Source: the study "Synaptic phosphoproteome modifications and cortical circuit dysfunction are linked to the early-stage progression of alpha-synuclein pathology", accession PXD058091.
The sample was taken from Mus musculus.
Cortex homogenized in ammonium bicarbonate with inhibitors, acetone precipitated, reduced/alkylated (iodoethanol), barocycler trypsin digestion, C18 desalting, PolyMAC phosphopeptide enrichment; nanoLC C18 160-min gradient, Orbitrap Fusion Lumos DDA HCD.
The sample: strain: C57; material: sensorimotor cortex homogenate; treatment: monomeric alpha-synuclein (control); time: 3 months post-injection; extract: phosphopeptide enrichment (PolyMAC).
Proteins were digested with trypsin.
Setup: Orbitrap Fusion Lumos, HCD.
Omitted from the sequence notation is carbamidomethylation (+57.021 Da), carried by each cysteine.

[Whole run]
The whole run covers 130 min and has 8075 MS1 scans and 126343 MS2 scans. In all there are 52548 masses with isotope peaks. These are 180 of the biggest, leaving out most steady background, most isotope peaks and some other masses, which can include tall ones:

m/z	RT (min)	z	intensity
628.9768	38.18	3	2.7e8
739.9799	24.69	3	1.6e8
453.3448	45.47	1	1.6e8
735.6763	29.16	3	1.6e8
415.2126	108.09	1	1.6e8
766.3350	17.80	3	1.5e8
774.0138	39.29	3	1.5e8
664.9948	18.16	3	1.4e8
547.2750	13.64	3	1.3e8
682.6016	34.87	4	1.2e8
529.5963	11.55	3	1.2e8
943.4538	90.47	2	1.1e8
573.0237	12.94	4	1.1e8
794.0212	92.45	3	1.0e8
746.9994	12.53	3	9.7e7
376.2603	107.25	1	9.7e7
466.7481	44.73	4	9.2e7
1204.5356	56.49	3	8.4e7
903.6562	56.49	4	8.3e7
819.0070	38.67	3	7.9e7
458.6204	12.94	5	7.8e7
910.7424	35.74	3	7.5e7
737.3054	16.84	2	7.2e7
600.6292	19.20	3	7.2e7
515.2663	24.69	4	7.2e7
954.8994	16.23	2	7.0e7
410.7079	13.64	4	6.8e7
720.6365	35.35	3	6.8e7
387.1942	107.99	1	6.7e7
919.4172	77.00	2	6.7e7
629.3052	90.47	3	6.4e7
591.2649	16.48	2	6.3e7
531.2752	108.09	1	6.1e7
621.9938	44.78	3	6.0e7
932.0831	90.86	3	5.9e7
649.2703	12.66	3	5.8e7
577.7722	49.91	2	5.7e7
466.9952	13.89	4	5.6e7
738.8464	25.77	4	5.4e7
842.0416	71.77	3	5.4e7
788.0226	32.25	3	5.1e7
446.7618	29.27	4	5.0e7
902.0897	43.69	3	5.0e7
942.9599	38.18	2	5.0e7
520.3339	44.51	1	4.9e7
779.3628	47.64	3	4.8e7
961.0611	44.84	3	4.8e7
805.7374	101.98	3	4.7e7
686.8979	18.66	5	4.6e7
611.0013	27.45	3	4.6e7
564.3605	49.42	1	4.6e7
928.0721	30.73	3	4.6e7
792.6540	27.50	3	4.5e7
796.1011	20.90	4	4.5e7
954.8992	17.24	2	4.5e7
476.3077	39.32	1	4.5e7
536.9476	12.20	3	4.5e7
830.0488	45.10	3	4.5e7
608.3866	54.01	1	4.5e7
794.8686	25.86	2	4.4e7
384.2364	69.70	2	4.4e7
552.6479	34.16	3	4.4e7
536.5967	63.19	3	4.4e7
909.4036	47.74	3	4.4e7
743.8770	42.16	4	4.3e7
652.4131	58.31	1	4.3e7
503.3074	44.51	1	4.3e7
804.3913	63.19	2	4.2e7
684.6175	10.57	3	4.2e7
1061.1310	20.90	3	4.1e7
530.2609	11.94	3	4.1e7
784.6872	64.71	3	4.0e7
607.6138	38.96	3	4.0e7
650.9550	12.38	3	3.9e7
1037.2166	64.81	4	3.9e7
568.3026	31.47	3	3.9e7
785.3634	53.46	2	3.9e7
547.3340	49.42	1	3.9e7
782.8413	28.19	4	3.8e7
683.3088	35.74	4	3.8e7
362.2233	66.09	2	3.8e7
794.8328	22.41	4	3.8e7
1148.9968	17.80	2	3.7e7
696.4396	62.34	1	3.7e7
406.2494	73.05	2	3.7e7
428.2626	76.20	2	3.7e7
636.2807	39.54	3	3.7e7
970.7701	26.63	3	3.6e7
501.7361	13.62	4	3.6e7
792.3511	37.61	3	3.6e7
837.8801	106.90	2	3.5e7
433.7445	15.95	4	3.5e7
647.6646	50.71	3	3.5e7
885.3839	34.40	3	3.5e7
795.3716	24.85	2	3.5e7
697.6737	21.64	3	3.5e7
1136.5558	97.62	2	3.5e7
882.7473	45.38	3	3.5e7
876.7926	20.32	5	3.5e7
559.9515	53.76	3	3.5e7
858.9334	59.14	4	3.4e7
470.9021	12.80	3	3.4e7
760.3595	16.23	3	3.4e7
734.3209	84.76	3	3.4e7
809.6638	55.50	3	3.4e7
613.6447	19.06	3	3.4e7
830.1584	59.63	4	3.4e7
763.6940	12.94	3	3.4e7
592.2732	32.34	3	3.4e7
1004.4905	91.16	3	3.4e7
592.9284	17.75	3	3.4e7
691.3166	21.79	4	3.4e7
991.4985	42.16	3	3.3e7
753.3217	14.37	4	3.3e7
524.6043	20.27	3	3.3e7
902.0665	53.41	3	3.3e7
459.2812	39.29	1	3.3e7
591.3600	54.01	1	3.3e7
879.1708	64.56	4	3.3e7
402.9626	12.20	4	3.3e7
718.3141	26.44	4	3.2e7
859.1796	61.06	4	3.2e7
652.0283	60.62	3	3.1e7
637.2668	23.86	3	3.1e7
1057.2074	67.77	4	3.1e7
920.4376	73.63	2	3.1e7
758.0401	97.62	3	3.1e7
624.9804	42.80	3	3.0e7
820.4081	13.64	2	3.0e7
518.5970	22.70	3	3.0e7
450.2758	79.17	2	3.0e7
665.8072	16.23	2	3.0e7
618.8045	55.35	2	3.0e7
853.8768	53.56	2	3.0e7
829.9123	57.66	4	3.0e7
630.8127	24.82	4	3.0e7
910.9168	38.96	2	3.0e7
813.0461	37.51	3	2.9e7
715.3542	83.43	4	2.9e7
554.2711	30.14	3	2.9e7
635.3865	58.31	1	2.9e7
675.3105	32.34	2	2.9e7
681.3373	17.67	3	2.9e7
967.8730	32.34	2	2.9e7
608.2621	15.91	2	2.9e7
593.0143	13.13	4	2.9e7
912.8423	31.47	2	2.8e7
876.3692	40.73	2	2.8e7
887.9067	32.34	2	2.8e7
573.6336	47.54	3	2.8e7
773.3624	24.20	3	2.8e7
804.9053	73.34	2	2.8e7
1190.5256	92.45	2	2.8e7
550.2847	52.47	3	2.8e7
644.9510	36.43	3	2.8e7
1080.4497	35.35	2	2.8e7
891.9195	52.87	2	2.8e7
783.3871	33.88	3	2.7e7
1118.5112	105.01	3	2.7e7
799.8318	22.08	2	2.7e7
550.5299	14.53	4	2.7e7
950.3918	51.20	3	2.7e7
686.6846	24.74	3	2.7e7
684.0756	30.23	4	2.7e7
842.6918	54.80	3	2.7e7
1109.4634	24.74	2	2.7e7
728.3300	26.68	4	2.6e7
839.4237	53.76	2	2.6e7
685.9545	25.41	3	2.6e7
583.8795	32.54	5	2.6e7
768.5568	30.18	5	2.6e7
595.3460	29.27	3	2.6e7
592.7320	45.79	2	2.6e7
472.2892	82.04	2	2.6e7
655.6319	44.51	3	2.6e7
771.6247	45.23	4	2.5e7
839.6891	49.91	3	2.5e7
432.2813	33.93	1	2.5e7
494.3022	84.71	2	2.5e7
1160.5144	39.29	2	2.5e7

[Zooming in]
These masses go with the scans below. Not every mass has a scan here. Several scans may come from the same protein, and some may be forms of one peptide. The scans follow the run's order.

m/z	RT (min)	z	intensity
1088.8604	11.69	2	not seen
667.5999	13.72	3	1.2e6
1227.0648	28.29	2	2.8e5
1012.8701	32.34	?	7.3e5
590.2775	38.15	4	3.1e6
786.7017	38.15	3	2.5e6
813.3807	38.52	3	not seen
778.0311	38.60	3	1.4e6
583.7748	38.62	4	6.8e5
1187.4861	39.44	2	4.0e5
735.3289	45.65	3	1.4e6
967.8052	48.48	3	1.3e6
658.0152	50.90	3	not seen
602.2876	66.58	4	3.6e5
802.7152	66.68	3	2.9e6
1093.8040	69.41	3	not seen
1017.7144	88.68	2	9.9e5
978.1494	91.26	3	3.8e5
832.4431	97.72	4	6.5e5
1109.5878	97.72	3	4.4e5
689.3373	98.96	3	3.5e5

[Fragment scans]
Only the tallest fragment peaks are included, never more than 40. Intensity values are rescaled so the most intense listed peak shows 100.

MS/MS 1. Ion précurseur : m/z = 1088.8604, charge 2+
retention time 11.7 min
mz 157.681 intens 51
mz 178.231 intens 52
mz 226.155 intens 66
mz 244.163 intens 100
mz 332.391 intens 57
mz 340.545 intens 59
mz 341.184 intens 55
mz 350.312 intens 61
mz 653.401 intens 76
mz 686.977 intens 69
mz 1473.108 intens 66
Ions assigned:
m/z 244.163: y2
m/z 653.401: y6
m/z 226.155: y2-H2O
Interpretation: AM[Oxidation]GDEDS[Phospho]GDS[Phospho]DTS[Phospho]PKPSPK
Confidence in the match: less likely, 15%
Competing matches: AM[Oxidation]GDEDSGDS[Phospho]DT[Phospho]S[Phospho]PKPSPK, less likely, 10%; AM[Oxidation]GDEDSGDS[Phospho]DTS[Phospho]PKPS[Phospho]PK, less likely, 10%; AM[Oxidation]GDEDS[Phospho]GDSDT[Phospho]S[Phospho]PKPSPK, less likely, 5%
The site of the modification is ambiguous.
From: Disks large-associated protein 1 (Dlgap1, Q9D415), if the peptide is right

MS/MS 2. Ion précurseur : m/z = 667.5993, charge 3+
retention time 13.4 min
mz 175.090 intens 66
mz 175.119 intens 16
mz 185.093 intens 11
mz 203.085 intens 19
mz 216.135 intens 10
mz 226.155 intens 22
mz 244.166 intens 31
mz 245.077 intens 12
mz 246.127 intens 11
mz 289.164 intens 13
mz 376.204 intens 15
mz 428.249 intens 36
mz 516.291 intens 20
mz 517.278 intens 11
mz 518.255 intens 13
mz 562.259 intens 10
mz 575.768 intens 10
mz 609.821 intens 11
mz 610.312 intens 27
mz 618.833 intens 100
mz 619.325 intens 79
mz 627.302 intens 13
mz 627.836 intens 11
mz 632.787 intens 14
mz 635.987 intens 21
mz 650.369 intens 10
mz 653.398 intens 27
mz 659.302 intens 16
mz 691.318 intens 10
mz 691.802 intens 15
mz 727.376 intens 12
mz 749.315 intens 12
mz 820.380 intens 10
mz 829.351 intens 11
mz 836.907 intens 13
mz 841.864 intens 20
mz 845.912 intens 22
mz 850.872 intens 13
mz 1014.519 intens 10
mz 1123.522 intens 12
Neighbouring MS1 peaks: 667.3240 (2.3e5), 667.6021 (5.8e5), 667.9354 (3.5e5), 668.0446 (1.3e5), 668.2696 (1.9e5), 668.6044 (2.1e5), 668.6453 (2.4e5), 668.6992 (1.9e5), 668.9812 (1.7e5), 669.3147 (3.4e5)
Ions assigned:
m/z 244.166: y2
m/z 428.249: y4
m/z 653.398: y6
m/z 1123.522: y10
m/z 562.259: y10 2+
m/z 691.802: y13 2+
m/z 749.315: y14 2+
m/z 203.085: b2
m/z 226.155: y2-H2O
m/z 850.872: y17-H3PO4 2+
m/z 175.090: a2
Interpretation: AMGDEDSGDSDTS[Phospho]PKPSPK
Confidence in the match: more likely than not, 65%
Competing matches: AMGDEDSGDS[Phospho]DTSPKPSPK, less likely, 10%; AMGDEDSGDSDT[Phospho]SPKPSPK, less likely, 10%
The site of the modification is ambiguous.
From: Disks large-associated protein 1 (Dlgap1, Q9D415)

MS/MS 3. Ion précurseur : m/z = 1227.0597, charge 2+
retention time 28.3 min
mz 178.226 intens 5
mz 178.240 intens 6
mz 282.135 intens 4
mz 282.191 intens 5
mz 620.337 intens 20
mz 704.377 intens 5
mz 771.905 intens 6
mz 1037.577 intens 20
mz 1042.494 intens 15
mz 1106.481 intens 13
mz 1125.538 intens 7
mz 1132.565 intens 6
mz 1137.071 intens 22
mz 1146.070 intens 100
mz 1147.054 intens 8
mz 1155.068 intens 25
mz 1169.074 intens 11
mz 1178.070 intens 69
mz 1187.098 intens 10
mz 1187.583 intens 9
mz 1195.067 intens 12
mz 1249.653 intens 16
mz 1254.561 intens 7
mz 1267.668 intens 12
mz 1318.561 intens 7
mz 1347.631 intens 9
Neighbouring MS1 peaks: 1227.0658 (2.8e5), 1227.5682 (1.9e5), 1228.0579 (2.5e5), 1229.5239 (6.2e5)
Ions assigned:
m/z 620.337: y6
m/z 1106.481: y10
m/z 1318.561: y12
m/z 1347.631: b12
m/z 1042.494: y10-CH4SO
m/z 1037.577: b10-H3PO4
m/z 1249.653: b12-H3PO4
m/z 1178.070: prec-H3PO4 2+
m/z 1195.067: prec-CH4SO 2+
Interpretation: ILVSSSRPQS[Phospho]PDHM[Oxidation]SDASISSR
Confidence in the match: about even, 40%
Competing matches: ILVS[Phospho]SSRPQSPDHM[Oxidation]SDASISSR, less likely, 5%; ILVSS[Phospho]SRPQSPDHM[Oxidation]SDASISSR, less likely, 5%; ILVSSS[Phospho]RPQSPDHM[Oxidation]SDASISSR, less likely, 5%
The site of the modification is ambiguous.
From: Capping protein inhibiting regulator of actin like (Cracdl, E9Q3M9), if the peptide is right

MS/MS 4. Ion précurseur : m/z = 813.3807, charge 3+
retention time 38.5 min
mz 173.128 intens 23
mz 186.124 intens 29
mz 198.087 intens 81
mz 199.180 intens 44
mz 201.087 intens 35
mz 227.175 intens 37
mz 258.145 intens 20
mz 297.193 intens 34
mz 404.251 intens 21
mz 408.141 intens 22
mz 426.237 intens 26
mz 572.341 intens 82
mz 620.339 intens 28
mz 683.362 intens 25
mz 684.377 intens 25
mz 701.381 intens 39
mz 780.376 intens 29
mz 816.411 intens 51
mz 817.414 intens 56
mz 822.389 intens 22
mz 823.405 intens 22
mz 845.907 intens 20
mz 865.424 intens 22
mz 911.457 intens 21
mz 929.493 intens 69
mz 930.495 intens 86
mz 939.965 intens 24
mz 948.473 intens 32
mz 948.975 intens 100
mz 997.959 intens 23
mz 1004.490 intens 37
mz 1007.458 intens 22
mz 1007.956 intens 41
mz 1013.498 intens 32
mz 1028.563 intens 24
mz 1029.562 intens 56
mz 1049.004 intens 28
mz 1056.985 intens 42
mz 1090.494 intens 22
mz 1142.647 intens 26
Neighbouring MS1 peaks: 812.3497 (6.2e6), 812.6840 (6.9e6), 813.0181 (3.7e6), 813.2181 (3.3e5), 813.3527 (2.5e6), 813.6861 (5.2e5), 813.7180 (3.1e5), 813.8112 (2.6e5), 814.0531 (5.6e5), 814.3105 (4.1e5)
Ions assigned:
m/z 620.339: y6
m/z 822.389: y8
m/z 1090.494: y10
m/z 227.175: b2
m/z 823.405: b7
m/z 1007.458: y19-H3PO4 2+
m/z 1056.985: y20-H3PO4 2+
m/z 199.180: a2
m/z 780.376: prec-H3PO4 3+
m/z 1007.956: y19-H3PO4 2+ iso1
Interpretation: ILVS[Phospho]SSRPQSPDHMSDASISSR selected as M+1
Confidence in the match: less likely, 35%
Competing matches: ILVSS[Phospho]SRPQSPDHMSDASISSR selected as M+1, less likely, 20%; ILVSSSRPQS[Phospho]PDHMSDASISSR selected as M+1, less likely, 15%; ILVSSS[Phospho]RPQSPDHMSDASISSR selected as M+1, less likely, 10%
The site of the modification is ambiguous.
From: Capping protein inhibiting regulator of actin like (Cracdl, E9Q3M9)

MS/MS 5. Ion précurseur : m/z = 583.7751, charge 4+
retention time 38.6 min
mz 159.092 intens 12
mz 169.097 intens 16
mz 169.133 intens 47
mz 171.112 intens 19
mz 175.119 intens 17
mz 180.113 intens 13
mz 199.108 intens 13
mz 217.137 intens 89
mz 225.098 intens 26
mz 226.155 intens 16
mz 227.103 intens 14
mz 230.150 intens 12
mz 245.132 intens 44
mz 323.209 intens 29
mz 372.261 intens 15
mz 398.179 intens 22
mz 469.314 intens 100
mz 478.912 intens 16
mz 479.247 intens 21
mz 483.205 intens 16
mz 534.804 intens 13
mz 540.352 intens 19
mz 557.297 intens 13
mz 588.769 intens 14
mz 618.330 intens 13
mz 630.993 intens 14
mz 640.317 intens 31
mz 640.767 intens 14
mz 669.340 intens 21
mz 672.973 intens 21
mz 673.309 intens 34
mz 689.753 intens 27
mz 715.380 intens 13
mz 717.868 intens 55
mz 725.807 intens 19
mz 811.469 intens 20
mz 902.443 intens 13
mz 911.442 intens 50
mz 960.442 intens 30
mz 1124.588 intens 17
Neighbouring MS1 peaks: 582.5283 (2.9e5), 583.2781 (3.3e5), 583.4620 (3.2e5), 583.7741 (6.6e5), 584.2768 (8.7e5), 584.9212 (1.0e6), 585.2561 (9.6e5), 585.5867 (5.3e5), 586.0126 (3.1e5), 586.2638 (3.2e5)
Ions assigned:
m/z 372.261: y3
m/z 469.314: y4
m/z 540.352: y5
m/z 811.469: y8
m/z 1124.588: y11
m/z 960.442: y17 2+
m/z 672.973: y18 3+
m/z 245.132: b2
m/z 911.442: y17-H3PO4 2+
m/z 217.137: a2
m/z 169.097: int. AP
m/z 171.112: int. VA
m/z 199.108: int. PE-CO
m/z 226.155: int. PK
m/z 227.103: int. PE
m/z 323.209: int. PPK
m/z 673.309: y18 3+ iso1
Interpretation: IMAPPERDMS[Phospho]PSEGDVAPPKK
Confidence in the match: highly likely, 85%
From: Capping protein inhibiting regulator of actin like (Cracdl, E9Q3M9)

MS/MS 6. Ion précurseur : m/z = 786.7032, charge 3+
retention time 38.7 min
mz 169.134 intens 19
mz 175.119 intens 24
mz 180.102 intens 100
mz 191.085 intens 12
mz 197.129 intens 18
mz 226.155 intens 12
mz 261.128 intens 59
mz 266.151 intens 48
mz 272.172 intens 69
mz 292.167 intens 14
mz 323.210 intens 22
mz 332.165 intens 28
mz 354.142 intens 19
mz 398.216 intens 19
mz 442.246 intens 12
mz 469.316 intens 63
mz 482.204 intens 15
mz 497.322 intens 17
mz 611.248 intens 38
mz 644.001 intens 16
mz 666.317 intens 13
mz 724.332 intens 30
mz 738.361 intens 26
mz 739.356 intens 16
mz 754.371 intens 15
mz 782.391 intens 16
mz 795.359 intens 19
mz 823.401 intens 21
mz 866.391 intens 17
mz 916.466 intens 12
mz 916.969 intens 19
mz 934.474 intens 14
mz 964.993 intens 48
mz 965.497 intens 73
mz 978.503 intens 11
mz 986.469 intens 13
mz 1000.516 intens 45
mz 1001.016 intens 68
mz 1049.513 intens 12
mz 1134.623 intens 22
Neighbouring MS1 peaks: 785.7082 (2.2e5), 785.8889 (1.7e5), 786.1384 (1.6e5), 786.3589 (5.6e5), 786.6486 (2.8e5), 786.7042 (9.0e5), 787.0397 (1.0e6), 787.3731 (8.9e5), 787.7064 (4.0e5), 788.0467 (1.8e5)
Ions assigned:
m/z 469.316: y4
m/z 1134.623: y11
m/z 261.128: b2
m/z 332.165: b3
m/z 916.466: y17-H3PO4 2+
m/z 964.993: y18-H3PO4 2+
m/z 1000.516: y19-H3PO4 2+
m/z 197.129: b2-CH4SO
m/z 266.151: int. APP
m/z 323.210: int. PPK
m/z 916.969: y17-H3PO4 2+ iso1
m/z 965.497: y18-H3PO4 2+ iso1
m/z 1001.016: y19-H3PO4 2+ iso1
Interpretation: IM[Oxidation]APPERDMS[Phospho]PPEGDVAPPKK
Confidence in the match: highly likely, 90%
From: Capping protein inhibiting regulator of actin like (Cracdl, E9Q3M9)

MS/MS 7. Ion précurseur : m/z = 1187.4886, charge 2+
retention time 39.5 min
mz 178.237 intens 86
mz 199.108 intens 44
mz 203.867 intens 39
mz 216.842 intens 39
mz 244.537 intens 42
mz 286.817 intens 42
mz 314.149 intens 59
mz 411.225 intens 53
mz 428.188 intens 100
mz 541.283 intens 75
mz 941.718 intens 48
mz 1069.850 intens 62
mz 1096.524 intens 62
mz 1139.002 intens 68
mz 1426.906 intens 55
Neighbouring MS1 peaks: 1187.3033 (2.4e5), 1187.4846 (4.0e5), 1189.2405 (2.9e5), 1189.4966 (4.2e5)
Ions assigned: no ion series assigned
Interpretation: no reliable match

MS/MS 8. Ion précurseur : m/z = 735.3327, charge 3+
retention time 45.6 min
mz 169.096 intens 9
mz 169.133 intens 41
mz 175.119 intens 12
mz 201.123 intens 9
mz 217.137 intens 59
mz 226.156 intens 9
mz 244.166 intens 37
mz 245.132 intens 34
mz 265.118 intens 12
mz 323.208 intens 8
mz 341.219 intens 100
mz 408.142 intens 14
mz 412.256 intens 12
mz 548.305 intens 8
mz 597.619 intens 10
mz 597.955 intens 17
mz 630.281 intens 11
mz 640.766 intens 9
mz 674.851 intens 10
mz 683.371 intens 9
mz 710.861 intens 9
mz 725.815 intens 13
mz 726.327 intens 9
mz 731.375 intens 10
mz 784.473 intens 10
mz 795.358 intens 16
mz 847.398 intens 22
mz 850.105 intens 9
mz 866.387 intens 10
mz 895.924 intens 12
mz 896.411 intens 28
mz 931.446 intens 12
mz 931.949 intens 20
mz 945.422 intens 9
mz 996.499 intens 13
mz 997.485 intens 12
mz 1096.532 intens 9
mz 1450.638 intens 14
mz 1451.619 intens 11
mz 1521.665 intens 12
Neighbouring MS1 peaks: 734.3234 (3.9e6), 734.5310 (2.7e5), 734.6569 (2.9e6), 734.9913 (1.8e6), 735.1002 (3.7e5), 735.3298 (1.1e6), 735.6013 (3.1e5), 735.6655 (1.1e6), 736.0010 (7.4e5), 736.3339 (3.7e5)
Relative to scan 5, the neutral mass is about 128.10 Da lighter. The peaks in common include scan 5's b2. Shifted by that mass: that scan's y3 to 244.166 (y2 here), y4 to 341.219 (y3 here), y5 to 412.256 (y4 here), y8 to 683.371 (y7 here), y11 to 996.499 (y10 here).
Ions assigned:
m/z 244.166: y2
m/z 341.219: y3
m/z 412.256: y4
m/z 683.371: y7
m/z 996.499: y10
m/z 630.281: y17 3+
m/z 245.132: b2
m/z 226.156: y2-H2O
m/z 323.208: y3-H2O
m/z 847.398: y16-H3PO4 2+
m/z 895.924: y17-H3PO4 2+
m/z 931.446: y18-H3PO4 2+
m/z 217.137: a2
m/z 169.096: int. AP
m/z 726.327: int. PPERDM
m/z 931.949: y18-H3PO4 2+ iso1
Interpretation: IMAPPERDMS[Phospho]PSEGDVAPPK
Confidence in the match: highly likely, 90%
From: Capping protein inhibiting regulator of actin like (Cracdl, E9Q3M9)

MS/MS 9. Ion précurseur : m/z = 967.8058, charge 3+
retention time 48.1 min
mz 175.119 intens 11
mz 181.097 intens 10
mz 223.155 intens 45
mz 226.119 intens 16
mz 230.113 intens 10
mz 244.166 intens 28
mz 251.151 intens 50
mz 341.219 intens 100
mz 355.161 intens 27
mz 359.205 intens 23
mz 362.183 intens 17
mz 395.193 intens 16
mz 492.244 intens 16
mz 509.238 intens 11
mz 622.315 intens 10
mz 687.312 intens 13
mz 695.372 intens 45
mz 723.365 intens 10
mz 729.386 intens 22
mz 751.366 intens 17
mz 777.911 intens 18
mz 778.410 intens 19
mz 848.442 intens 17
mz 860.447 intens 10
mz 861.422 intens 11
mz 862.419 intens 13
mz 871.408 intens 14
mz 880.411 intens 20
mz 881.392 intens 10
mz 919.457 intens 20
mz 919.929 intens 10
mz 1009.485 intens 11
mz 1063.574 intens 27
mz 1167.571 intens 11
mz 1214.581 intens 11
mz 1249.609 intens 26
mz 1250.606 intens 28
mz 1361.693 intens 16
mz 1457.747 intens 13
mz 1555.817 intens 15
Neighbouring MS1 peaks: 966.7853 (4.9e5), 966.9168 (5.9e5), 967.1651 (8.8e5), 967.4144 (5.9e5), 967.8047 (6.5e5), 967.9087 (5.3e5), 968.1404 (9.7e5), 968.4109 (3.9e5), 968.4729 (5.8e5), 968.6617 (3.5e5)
Ions assigned:
m/z 244.166: y2
m/z 341.219: y3
m/z 695.372: y6
m/z 1063.574: y10
m/z 1457.747: y14
m/z 729.386: y14 2+
m/z 777.911: y15 2+
m/z 251.151: b2
m/z 509.238: b4
m/z 622.315: b5
m/z 751.366: b6
m/z 880.411: b7
m/z 919.929: b16 2+
m/z 362.183: b3-H2O
m/z 1249.609: b11-H3PO4
m/z 919.457: b17-H3PO4 2+
m/z 1167.571: b22-H3PO4 2+
m/z 223.155: a2
m/z 723.365: a6
m/z 226.119: int. PQ
m/z 355.161: int. PQE
m/z 395.193: int. PPAE
m/z 492.244: int. PPPAE
m/z 778.410: y15 2+ iso1
m/z 1250.606: b11-H3PO4 iso1
Interpretation: HLEELEEKSAT[Phospho]PPPAEPASLPQEPPK
Confidence in the match: about even, 60%
Competing matches: HLEELEEKS[Phospho]ATPPPAEPASLPQEPPK, about even, 40%
The site of the modification is ambiguous.
From: Ras GTPase-activating protein-binding protein 2 (G3bp2, Q3U931)

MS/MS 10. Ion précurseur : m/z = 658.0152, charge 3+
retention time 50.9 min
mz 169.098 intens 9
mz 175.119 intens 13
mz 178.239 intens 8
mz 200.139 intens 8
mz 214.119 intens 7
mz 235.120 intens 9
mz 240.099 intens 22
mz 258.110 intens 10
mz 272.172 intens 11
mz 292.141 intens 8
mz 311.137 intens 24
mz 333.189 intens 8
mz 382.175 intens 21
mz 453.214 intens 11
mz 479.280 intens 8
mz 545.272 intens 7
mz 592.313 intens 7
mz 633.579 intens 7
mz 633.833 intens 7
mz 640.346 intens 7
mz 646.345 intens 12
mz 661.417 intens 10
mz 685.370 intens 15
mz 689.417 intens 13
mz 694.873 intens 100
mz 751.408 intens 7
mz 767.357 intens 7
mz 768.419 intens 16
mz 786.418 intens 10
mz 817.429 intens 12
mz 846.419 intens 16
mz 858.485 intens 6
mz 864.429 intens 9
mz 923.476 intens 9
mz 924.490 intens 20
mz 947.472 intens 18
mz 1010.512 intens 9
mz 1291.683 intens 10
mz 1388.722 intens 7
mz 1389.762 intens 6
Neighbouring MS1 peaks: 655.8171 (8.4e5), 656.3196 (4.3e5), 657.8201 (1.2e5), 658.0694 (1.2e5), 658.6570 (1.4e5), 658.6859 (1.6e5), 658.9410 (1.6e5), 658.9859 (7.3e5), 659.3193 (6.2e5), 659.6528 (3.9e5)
Ions assigned:
m/z 175.119: y1
m/z 685.370: y6
m/z 786.418: y7
m/z 923.476: y8
m/z 1010.512: y9
m/z 1291.683: y12
m/z 646.345: y12 2+
m/z 1388.722: y13
m/z 694.873: y13 2+
m/z 751.408: y14 2+
m/z 258.110: b2
m/z 768.419: y7-H2O
m/z 240.099: b2-H2O
m/z 311.137: b3-H2O
m/z 382.175: b4-H2O
m/z 453.214: b5-H2O
m/z 169.098: int. PA
m/z 214.119: int. AAA
Interpretation: EQAAALPPALSHTPEVQGR
Confidence in the match: almost certain, 99%
From: Spectrin beta chain (Sptbn2, Q68FG2)

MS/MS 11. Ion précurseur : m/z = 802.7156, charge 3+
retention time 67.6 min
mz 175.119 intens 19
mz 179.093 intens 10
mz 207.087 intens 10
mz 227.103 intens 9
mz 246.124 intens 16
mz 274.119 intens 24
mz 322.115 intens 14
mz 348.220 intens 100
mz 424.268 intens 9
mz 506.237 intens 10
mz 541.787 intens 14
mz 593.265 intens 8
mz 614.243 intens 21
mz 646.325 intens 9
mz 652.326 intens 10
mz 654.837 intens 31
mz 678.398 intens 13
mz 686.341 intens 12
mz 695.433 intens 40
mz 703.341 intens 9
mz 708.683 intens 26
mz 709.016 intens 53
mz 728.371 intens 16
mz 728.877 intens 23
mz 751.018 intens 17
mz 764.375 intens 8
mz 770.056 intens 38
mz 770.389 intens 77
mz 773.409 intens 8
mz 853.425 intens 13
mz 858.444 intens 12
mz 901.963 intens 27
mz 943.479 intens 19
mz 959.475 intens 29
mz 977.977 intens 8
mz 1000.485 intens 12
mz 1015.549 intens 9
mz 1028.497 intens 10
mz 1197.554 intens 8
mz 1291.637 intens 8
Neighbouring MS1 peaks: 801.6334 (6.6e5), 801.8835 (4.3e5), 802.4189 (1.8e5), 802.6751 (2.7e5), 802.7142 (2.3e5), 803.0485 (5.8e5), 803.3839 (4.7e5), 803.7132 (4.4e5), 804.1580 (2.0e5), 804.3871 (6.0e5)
Ions assigned:
m/z 175.119: y1
m/z 695.433: y6
m/z 348.220: y6 2+
m/z 541.787: y10 2+
m/z 654.837: y12 2+
m/z 728.371: y13 2+
m/z 858.444: y15 2+
m/z 901.963: y16 2+
m/z 959.475: y17 2+
m/z 678.398: y6-NH3
m/z 1291.637: y12-NH3
m/z 646.325: y12-NH3 2+
m/z 506.237: b5-H3PO4
m/z 593.265: b6-H3PO4
m/z 853.425: b8-H3PO4
m/z 1000.485: b9-H3PO4
m/z 770.056: prec-H3PO4 3+
m/z 227.103: int. PE
m/z 424.268: int. ARPV
m/z 614.243: int. PESGQD
m/z 728.877: y13 2+ iso1
m/z 770.389: prec-H3PO4 3+ iso1
Interpretation: ALS[Phospho]HDSIFFPESGQDPARPVR
Confidence in the match: highly likely, 90%
From: Capping protein inhibiting regulator of actin like (Cracdl, E9Q3M9)

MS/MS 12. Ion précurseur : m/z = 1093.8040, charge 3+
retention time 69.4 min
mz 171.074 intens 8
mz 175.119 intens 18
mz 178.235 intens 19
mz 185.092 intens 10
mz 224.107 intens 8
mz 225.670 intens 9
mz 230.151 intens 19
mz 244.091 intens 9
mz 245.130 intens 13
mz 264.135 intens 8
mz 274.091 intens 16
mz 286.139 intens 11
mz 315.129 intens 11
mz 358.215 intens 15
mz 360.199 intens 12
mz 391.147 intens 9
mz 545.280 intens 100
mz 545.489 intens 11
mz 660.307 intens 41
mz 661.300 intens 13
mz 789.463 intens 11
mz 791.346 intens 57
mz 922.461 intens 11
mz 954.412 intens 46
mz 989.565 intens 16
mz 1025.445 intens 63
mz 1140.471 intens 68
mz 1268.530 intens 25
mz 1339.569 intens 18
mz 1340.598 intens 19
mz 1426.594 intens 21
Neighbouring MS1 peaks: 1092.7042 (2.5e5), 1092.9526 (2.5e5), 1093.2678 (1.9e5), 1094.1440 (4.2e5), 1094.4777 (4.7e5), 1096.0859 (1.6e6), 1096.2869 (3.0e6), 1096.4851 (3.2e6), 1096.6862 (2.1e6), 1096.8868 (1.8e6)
Ions assigned:
m/z 175.119: y1
m/z 360.199: y3
m/z 545.280: y5
m/z 660.307: y6
m/z 791.346: y7
m/z 954.412: y8
m/z 1025.445: y9
m/z 1140.471: y10
m/z 1268.530: y11
m/z 1339.569: y12
m/z 1426.594: y13
m/z 989.565: b9
m/z 185.092: b2-H2O
m/z 286.139: b3-H2O
m/z 230.151: int. TK
m/z 244.091: int. QD
m/z 245.130: int. PF
m/z 315.129: int. AQD
m/z 358.215: int. PFI
Interpretation: TTTKPFISITAQS[Phospho]S[Phospho]TESAQDAYMDGQGQR
Confidence in the match: less likely, 25%
Competing matches: TTTKPFISIT[Phospho]AQS[Phospho]STESAQDAYMDGQGQR, less likely, 15%; TTTKPFISIT[Phospho]AQSS[Phospho]TESAQDAYMDGQGQR, less likely, 10%; TTTKPFISITAQS[Phospho]ST[Phospho]ESAQDAYMDGQGQR, less likely, 10%
The site of the modification is ambiguous.
From: Disks large-associated protein 1 (Dlgap1, Q9D415), if the peptide is right

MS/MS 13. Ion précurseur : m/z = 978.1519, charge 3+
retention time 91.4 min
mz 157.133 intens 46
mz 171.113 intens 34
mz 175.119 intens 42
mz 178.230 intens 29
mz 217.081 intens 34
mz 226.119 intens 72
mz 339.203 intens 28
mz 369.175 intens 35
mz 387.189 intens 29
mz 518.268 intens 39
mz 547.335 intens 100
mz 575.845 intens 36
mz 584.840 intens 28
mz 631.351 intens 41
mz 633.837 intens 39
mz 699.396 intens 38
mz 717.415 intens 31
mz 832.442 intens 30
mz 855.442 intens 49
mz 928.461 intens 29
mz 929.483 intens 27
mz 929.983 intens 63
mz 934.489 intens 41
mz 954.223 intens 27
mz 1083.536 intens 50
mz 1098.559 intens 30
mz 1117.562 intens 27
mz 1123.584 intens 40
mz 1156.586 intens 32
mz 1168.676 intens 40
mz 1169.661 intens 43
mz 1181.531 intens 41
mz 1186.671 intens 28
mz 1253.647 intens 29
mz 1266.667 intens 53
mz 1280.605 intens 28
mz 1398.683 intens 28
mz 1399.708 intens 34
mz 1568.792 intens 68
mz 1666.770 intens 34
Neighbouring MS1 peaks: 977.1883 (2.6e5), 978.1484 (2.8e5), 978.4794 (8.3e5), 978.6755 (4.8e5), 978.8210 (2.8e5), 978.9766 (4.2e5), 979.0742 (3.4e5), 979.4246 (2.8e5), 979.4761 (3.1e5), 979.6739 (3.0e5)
Ions assigned:
m/z 175.119: y1
m/z 547.335: y4
m/z 928.461: y7
m/z 1098.559: y9
m/z 1266.667: y11
m/z 633.837: y11 2+
m/z 171.113: b2
m/z 387.189: b4
m/z 1666.770: b15
m/z 717.415: y6-H3PO4
m/z 1168.676: y11-H3PO4
m/z 584.840: y11-H3PO4 2+
m/z 369.175: b4-H2O
m/z 1253.647: b12-H3PO4
m/z 1568.792: b15-H3PO4
m/z 226.119: int. PAG
m/z 339.203: int. PAGL
Interpretation: AVSEVS[Phospho]INRSLDSLDPAGLLTS[Phospho]PKFR
Confidence in the match: about even, 45%
Competing matches: AVSEVSINRS[Phospho]LDSLDPAGLLTS[Phospho]PKFR, less likely, 30%
The site of the modification is ambiguous.
From: Disks large-associated protein 1 (Dlgap1, Q9D415), if the peptide is right

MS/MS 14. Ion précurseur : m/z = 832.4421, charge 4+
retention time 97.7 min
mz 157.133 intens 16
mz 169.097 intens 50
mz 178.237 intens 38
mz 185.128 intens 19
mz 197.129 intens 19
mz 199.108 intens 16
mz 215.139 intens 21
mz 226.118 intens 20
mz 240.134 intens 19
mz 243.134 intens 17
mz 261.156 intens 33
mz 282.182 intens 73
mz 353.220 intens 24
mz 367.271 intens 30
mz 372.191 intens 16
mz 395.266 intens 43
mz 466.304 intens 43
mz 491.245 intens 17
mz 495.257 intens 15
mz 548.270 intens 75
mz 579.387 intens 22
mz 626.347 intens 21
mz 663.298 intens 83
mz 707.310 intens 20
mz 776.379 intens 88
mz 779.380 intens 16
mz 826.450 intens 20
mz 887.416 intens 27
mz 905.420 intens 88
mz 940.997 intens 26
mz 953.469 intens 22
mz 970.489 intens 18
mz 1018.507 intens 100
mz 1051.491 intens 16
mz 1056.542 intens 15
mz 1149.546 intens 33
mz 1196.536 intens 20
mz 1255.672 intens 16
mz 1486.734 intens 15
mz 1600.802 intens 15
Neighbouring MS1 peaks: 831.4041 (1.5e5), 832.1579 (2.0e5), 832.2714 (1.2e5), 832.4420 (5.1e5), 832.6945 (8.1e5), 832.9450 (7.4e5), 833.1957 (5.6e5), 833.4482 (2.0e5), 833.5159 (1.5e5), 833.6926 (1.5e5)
Ions assigned:
m/z 261.156: y2
m/z 491.245: y4
m/z 548.270: y5
m/z 663.298: y6
m/z 776.379: y7
m/z 905.420: y8
m/z 1018.507: y9
m/z 1149.546: y10
m/z 185.128: b2
m/z 282.182: b3
m/z 353.220: b4
m/z 466.304: b5
m/z 579.387: b6
m/z 372.191: y3-H2O
m/z 887.416: y8-H2O
m/z 1051.491: y18-NH3 2+
m/z 157.133: a2
m/z 169.097: int. AP
m/z 215.139: int. LE-CO
m/z 240.134: int. APA
m/z 243.134: int. LE
m/z 395.266: int. PALI
Interpretation: IAPALISSGISVVEQEKLDNLMLELDGTENK
Confidence in the match: highly likely, 90%
From: Gamma-enolase (Eno2, P17183)

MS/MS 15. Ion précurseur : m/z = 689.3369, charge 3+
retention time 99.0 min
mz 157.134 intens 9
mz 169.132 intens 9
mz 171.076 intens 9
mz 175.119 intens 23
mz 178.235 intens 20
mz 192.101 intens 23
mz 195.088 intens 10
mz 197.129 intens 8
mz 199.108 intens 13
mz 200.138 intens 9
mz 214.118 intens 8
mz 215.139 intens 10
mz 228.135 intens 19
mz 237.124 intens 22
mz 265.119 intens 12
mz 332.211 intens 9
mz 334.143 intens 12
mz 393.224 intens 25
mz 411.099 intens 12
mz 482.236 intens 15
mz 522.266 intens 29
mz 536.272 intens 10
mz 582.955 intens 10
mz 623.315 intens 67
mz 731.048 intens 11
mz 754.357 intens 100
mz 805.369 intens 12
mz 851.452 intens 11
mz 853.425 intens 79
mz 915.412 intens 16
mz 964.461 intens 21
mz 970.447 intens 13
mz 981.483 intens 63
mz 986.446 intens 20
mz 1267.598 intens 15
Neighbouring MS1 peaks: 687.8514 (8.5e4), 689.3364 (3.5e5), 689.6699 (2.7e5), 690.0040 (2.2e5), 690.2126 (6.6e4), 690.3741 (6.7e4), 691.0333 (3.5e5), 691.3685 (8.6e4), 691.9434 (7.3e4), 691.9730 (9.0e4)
Ions assigned:
m/z 175.119: y1
m/z 393.224: y3
m/z 522.266: y4
m/z 623.315: y5
m/z 754.357: y6
m/z 853.425: y7
m/z 981.483: y8
m/z 265.119: b2
m/z 536.272: b5
m/z 915.412: b8
m/z 986.446: b9
m/z 964.461: y8-NH3
m/z 482.236: y8-H2O 2+
m/z 334.143: b3-H2O
m/z 237.124: a2
m/z 197.129: int. LT-H2O
m/z 200.138: int. VQ-CO
m/z 215.139: int. LT
m/z 228.135: int. VQ
Interpretation: YTSALTYDAVQVMTEAFR
Confidence in the match: almost certain, 99%
From: Glutamate receptor 2 (Gria2, P23819)

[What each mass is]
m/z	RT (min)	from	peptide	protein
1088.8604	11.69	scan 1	AM[Oxidation]GDEDS[Phospho]GDS[Phospho]DTS[Phospho]PKPSPK (only a guess)	Dlgap1, if the peptide is right
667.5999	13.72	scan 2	AMGDEDSGDSDTS[Phospho]PKPSPK (site uncertain)	Dlgap1
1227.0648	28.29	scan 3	ILVSSSRPQS[Phospho]PDHM[Oxidation]SDASISSR (only a guess)	Cracdl, if the peptide is right
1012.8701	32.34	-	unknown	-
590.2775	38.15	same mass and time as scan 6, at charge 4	IM[Oxidation]APPERDMS[Phospho]PPEGDVAPPKK	Cracdl
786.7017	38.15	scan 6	IM[Oxidation]APPERDMS[Phospho]PPEGDVAPPKK	Cracdl
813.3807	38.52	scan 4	ILVS[Phospho]SSRPQSPDHMSDASISSR selected as M+1 (site uncertain)	Cracdl
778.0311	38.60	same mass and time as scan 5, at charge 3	IMAPPERDMS[Phospho]PSEGDVAPPKK	Cracdl
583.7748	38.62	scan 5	IMAPPERDMS[Phospho]PSEGDVAPPKK	Cracdl
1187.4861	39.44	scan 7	unknown	-
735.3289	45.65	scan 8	IMAPPERDMS[Phospho]PSEGDVAPPK	Cracdl
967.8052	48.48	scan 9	HLEELEEKSAT[Phospho]PPPAEPASLPQEPPK (site uncertain)	G3bp2
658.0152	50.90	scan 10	EQAAALPPALSHTPEVQGR	Sptbn2
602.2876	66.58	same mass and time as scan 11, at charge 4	ALS[Phospho]HDSIFFPESGQDPARPVR	Cracdl
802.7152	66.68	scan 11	ALS[Phospho]HDSIFFPESGQDPARPVR	Cracdl
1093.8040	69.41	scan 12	TTTKPFISITAQS[Phospho]S[Phospho]TESAQDAYMDGQGQR (only a guess)	Dlgap1, if the peptide is right
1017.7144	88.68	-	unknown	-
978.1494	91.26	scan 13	AVSEVS[Phospho]INRSLDSLDPAGLLTS[Phospho]PKFR (only a guess)	Dlgap1, if the peptide is right
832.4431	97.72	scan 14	IAPALISSGISVVEQEKLDNLMLELDGTENK	Eno2
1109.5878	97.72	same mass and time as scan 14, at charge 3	IAPALISSGISVVEQEKLDNLMLELDGTENK	Eno2
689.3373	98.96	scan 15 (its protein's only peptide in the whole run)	YTSALTYDAVQVMTEAFR	Gria2 (rests on one peptide)

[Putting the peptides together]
- Scans 4, 5, 6, 8 and 11: 5 peptides of Capping protein inhibiting regulator of actin like (Cracdl, E9Q3M9). These scans cover residues 90-110, 180-201, 498-518 and 561-581 of its 1175 residues. Scan 3 may belong here too.